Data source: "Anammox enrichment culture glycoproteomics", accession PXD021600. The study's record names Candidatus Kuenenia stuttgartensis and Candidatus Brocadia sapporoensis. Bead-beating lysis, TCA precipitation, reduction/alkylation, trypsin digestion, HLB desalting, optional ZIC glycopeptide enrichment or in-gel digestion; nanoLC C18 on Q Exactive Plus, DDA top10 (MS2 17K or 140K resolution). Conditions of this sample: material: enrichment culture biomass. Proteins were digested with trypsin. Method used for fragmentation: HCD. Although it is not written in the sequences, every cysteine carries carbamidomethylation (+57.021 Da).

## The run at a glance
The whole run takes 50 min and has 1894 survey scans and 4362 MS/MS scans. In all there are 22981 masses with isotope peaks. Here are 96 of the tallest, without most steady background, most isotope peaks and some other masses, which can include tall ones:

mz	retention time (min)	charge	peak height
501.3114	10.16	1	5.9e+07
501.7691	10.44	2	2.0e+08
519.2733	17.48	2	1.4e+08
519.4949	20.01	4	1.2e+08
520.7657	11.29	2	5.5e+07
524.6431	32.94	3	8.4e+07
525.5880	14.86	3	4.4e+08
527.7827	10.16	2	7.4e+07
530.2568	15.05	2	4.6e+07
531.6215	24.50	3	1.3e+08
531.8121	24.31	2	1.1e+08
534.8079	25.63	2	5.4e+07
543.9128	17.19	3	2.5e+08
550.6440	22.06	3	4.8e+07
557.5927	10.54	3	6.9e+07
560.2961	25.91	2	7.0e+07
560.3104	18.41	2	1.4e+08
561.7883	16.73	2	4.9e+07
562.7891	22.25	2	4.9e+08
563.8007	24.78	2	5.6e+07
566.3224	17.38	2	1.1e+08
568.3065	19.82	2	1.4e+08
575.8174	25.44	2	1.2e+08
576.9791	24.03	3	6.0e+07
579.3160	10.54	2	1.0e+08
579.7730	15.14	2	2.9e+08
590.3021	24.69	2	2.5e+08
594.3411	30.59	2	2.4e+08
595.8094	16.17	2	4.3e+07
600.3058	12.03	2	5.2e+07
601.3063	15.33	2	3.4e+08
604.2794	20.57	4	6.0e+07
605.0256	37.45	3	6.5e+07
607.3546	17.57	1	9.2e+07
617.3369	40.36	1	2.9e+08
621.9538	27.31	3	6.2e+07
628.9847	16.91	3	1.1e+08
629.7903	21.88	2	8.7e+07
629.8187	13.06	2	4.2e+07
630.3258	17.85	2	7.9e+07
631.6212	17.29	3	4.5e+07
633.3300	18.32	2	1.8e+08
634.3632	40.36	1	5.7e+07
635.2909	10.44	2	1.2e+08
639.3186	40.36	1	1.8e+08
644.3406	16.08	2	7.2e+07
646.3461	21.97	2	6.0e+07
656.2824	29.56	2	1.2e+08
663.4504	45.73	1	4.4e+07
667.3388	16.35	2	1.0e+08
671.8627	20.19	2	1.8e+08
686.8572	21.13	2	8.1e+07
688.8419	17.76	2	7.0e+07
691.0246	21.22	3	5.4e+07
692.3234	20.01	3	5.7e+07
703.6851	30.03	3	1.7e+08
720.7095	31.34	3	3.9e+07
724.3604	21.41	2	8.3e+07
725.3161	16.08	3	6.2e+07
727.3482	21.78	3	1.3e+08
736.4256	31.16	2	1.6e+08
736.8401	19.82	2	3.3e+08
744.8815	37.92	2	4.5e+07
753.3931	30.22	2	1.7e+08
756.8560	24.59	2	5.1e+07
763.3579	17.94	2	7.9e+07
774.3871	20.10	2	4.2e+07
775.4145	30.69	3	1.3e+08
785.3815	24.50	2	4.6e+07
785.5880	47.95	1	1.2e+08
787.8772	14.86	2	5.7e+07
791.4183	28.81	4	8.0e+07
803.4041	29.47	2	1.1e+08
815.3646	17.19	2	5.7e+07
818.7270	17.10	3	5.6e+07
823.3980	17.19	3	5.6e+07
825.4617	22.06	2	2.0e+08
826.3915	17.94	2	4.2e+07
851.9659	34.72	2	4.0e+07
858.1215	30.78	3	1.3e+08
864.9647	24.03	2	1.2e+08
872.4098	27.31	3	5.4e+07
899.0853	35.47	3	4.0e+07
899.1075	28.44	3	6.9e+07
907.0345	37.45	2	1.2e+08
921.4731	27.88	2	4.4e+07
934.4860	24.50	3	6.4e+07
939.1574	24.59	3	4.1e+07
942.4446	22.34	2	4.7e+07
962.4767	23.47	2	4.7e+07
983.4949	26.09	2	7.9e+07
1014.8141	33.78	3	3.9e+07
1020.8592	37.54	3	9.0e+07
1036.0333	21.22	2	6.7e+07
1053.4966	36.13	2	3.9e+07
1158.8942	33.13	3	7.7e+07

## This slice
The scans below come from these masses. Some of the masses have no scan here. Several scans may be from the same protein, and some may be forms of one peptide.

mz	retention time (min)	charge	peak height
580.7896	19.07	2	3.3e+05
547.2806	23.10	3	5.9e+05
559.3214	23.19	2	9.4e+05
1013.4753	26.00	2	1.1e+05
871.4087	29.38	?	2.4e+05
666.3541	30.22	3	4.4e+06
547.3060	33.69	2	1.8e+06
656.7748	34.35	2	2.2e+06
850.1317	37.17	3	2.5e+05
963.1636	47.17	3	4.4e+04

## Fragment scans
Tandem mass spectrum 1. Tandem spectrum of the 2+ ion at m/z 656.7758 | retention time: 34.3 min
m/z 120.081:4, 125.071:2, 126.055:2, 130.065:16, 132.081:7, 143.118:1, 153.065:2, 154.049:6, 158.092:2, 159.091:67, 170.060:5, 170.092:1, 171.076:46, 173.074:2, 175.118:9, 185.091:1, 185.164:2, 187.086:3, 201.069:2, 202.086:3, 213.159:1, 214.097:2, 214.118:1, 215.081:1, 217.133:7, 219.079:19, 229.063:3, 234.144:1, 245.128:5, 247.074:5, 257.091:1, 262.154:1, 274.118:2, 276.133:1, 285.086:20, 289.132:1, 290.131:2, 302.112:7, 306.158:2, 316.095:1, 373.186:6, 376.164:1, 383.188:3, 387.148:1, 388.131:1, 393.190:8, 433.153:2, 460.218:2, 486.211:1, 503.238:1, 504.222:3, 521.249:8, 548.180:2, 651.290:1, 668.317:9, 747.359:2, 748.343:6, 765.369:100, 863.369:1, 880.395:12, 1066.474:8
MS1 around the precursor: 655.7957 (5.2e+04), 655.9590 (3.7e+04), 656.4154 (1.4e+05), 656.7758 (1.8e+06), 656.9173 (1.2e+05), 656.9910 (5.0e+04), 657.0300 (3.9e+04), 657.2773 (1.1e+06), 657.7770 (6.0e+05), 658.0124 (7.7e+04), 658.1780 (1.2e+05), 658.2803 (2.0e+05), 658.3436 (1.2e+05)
Putative IDs: no confident match

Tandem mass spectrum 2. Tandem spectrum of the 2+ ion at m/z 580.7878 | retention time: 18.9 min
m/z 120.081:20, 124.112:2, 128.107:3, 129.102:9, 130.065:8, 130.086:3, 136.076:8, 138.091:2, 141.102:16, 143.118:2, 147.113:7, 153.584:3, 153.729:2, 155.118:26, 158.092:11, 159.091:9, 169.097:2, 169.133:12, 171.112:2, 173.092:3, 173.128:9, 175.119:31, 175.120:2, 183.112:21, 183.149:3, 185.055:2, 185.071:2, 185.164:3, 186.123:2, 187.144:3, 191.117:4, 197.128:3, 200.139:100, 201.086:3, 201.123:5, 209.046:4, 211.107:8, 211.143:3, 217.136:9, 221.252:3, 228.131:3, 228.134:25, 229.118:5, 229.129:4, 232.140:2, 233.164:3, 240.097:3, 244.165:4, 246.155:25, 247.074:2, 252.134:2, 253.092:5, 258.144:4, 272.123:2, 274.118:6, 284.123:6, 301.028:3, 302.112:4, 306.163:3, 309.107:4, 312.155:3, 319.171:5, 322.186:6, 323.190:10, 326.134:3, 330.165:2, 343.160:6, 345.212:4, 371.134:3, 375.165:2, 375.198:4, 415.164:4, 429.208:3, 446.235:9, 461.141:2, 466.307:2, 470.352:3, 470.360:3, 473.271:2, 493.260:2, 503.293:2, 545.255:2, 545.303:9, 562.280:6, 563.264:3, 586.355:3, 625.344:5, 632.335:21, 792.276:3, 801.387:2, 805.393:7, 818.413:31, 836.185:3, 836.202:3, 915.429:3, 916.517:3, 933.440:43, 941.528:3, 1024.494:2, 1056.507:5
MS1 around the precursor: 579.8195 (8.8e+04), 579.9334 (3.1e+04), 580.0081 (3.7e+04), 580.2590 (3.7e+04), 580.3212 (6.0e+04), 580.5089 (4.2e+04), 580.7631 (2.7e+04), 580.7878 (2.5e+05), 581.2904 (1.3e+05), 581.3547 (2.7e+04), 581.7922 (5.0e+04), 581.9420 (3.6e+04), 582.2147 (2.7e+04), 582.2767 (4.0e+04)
Putative IDs:
* NIDWSVAEAR (confidence 99%)
Labelled peaks: internal VA-28 at 143.118 | y(1)-17 at 158.092 | imm. W at 159.091 | internal VA at 171.112 | internal AE-28 at 173.092 | y(1) at 175.119 | a(2) at 200.139 | internal AE at 201.086 | internal ID-28 at 201.123 | b(2)-17 at 211.107 | b(2) at 228.134 | internal ID at 229.118 | y(2)-17 at 229.129 | y(2) at 246.155 | internal SVA at 258.144 | internal AEA at 272.123 | internal WS at 274.118 | internal DW at 302.112 | b(3)-17 at 326.134 | b(3) at 343.160 | y(3) at 375.198 | y(4)-17 at 429.208 | y(4) at 446.235 | y(5) at 545.303 | y(6) at 632.335 | y(7)-17 at 801.387 | y(7) at 818.413 | y(8) at 933.440

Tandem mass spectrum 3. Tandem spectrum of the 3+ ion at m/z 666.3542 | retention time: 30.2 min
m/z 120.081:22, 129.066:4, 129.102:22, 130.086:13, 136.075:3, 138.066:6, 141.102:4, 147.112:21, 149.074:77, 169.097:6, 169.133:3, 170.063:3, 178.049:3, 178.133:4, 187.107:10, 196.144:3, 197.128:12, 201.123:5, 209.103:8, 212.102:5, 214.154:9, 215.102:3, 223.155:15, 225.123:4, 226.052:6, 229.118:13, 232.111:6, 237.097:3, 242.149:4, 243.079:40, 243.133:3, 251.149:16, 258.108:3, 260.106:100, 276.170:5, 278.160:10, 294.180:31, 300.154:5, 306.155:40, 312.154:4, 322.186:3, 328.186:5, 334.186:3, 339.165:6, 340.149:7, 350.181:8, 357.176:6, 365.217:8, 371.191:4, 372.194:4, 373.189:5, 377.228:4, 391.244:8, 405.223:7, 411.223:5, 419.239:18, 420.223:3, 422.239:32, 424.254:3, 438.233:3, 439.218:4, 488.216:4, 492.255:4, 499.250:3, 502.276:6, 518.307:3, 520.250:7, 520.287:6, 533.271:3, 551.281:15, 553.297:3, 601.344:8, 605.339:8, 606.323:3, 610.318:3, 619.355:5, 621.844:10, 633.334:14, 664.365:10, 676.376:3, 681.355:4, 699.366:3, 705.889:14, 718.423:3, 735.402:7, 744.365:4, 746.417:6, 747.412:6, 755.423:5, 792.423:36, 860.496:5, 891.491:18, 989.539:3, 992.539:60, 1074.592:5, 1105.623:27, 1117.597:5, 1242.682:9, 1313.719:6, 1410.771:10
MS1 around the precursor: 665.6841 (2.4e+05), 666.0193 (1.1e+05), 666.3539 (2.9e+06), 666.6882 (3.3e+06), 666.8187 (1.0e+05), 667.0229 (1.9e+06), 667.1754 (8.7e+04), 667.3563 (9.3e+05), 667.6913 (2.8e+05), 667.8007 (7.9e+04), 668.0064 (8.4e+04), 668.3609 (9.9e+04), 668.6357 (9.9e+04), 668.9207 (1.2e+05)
Putative IDs: unknown

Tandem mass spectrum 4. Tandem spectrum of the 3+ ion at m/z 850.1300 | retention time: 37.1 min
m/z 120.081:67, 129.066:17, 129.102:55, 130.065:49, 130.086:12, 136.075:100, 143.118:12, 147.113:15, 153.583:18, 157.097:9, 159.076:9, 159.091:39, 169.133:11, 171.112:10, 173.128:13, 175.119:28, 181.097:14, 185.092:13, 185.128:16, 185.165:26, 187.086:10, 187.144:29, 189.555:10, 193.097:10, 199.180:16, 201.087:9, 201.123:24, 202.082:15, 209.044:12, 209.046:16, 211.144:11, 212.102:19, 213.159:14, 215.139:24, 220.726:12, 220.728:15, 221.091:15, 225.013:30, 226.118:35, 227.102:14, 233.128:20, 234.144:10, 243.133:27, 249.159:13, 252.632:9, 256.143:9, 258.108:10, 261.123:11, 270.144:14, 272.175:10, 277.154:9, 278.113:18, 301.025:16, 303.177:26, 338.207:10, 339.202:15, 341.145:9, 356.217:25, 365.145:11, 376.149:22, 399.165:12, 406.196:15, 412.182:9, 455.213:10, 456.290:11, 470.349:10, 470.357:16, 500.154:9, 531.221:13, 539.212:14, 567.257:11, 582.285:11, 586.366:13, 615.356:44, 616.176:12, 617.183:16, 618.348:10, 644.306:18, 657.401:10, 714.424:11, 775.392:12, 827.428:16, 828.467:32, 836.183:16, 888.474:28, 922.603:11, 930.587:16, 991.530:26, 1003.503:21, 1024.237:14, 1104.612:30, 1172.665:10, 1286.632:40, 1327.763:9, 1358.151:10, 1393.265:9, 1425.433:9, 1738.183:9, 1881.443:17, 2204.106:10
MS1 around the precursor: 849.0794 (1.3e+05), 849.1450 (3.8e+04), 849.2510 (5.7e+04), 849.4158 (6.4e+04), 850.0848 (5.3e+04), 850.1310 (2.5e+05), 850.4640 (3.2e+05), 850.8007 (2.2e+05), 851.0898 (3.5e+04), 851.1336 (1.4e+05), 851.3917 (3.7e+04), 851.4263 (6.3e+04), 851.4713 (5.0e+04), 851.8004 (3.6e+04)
Putative IDs:
* IVLELYPYDPQILYNVGAIQAR (confidence 90%)
Labelled peaks: imm. Y at 136.075 | y(1) at 175.119 | a(2) at 185.165 | b(2) at 213.159 | y(6) at 615.356 | y(7) at 714.424 | y(8) at 828.467 | y(9) at 991.530 | y(10) at 1104.612

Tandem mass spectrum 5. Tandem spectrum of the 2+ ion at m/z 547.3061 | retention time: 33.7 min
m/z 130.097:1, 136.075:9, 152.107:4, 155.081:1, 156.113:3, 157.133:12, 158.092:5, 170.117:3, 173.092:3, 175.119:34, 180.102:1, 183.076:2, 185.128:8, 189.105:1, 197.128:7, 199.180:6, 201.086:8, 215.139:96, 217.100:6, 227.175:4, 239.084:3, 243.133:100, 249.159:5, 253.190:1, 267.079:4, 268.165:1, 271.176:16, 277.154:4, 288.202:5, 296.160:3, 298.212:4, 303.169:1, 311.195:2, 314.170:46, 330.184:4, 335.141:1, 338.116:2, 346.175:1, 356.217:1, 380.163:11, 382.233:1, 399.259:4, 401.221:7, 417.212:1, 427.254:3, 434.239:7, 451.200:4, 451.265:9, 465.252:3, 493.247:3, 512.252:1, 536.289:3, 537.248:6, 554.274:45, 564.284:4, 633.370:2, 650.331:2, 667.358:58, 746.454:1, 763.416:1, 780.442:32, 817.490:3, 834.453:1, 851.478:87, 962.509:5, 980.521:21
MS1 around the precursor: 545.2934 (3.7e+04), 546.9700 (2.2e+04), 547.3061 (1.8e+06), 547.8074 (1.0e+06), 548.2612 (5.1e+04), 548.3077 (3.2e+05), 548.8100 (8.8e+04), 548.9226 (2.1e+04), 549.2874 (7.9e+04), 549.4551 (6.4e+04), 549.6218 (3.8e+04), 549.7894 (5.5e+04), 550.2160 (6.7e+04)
Putative IDs: none found

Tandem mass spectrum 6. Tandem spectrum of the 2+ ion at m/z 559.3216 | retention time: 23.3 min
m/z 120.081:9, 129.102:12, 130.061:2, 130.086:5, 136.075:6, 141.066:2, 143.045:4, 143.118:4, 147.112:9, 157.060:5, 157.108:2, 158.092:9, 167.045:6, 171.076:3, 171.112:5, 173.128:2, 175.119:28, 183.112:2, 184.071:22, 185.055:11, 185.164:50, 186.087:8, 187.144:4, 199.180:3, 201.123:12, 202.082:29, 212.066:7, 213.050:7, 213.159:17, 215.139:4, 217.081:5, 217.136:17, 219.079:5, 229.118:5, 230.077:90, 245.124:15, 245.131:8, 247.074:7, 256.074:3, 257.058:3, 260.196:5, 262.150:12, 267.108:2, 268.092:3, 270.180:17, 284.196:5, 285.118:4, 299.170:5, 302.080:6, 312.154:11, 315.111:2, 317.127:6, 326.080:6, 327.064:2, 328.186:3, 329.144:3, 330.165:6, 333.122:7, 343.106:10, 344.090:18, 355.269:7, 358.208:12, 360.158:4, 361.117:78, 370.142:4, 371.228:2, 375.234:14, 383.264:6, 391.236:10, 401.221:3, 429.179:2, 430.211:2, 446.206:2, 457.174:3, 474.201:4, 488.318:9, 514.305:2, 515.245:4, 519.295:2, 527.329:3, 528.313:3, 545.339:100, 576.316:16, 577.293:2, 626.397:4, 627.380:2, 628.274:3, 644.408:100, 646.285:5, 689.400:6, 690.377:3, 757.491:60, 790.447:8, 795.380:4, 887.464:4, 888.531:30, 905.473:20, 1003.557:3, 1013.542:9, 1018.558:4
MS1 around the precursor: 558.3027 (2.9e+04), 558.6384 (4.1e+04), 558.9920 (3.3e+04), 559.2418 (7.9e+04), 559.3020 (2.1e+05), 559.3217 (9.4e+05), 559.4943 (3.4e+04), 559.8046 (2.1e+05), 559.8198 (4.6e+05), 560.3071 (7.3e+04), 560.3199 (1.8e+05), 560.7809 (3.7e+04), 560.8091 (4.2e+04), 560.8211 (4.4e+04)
Putative IDs:
* VLDTLGQMLK (confidence 90%)
Labelled peaks: y(1)-18 at 129.102 | y(1)-17 at 130.086 | y(1) at 147.112 | a(2) at 185.164 | b(2) at 213.159 | y(2) at 260.196 | b(3) at 328.186 | y(3) at 391.236 | y(4) at 519.295 | y(5) at 576.316 | y(6) at 689.400 | y(7) at 790.447 | y(8)-18 at 887.464 | y(8) at 905.473 | y(9) at 1018.558
Probably co-isolated: NDMLVGIISR (2+), giving y(1) at 175.119 | b(2) at 230.077 | y(2) at 262.150 | b(3) at 361.117 | y(3) at 375.234 | b(4) at 474.201 | y(4) at 488.318 | y(5) at 545.339 | y(6) at 644.408 | y(7) at 757.491 | y(8) at 888.531 | y(9) at 1003.557

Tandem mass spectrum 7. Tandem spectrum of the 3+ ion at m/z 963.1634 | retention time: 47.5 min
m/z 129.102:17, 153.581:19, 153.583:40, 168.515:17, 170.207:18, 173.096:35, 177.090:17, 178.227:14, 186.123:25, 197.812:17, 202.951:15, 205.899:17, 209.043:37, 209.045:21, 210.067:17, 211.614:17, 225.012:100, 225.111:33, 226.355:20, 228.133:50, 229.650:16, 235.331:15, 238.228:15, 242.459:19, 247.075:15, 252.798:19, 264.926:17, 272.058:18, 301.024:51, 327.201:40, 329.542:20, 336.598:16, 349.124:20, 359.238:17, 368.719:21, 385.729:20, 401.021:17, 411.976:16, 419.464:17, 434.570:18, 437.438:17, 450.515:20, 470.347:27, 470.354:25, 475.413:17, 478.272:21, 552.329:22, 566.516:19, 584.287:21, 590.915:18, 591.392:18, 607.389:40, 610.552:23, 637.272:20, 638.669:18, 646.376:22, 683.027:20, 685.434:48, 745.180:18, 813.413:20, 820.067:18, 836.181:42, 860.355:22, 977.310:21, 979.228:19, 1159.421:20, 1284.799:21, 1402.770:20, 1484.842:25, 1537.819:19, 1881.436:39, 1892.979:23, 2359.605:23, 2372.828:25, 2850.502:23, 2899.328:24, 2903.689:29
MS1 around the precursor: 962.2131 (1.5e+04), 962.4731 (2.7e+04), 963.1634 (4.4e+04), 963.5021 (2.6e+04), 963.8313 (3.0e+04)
Putative IDs: unassigned

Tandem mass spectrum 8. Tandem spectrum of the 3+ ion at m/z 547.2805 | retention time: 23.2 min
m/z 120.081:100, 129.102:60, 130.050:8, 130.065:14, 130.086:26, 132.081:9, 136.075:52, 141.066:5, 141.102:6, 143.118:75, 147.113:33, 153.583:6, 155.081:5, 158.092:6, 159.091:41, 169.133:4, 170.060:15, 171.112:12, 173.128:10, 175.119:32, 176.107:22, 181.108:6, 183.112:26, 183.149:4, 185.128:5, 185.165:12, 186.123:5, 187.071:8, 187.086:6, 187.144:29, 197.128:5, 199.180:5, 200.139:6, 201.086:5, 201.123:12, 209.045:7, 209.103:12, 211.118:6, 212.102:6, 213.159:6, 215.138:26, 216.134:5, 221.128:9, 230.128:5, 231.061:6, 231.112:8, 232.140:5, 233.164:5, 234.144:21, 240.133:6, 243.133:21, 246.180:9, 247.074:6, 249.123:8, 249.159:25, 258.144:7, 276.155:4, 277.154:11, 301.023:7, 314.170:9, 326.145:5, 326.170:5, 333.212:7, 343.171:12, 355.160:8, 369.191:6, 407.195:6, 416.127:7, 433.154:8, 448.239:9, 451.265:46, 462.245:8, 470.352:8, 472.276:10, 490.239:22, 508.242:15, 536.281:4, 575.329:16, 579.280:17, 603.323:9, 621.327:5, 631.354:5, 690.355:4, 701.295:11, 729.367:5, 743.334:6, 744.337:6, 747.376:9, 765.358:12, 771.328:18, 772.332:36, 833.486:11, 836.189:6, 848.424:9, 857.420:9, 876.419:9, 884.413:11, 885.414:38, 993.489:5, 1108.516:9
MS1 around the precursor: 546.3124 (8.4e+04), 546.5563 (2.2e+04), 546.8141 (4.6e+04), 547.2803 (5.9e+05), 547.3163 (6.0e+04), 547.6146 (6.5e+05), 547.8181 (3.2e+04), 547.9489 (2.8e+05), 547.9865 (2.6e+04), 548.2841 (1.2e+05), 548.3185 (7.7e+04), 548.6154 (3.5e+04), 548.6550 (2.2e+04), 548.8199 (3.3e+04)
Putative IDs:
* GIFTLDDEKITMEK (confidence 99%)
Labelled peaks: imm. F at 120.081 | y(1)-18 at 129.102 | y(1)-17 at 130.086 | a(2) at 143.118 | y(1) at 147.113 | b(2) at 171.112 | y(2)-18 at 258.144 | y(2) at 276.155 | y(3) at 407.195 | internal EKIT at 472.276 | y(4) at 508.242 | y(5) at 621.327 | y(8) at 993.489 | y(9) at 1108.516

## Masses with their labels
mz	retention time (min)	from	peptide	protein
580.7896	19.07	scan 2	NIDWSVAEAR	sod
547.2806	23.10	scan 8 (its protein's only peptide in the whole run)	GIFTLDDEKITMEK	Cupin type-2 domain-containing protein (Q1Q7J4) (rests on one peptide)
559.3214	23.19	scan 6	VLDTLGQMLK	sod
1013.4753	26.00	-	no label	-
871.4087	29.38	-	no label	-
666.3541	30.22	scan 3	no label	-
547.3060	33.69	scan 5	no label	-
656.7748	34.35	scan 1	no label	-
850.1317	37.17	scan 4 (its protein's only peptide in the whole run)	IVLELYPYDPQILYNVGAIQAR	Exported protein (Q1Q4Y7) (rests on one peptide)
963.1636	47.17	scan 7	no label	-

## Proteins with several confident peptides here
- Scans 2 and 6: 2 peptides of superoxide dismutase (sod, Q1PY88, Kuenenia stuttgartiensis). These scans cover residues 75-84 and 218-227 of its 229 residues.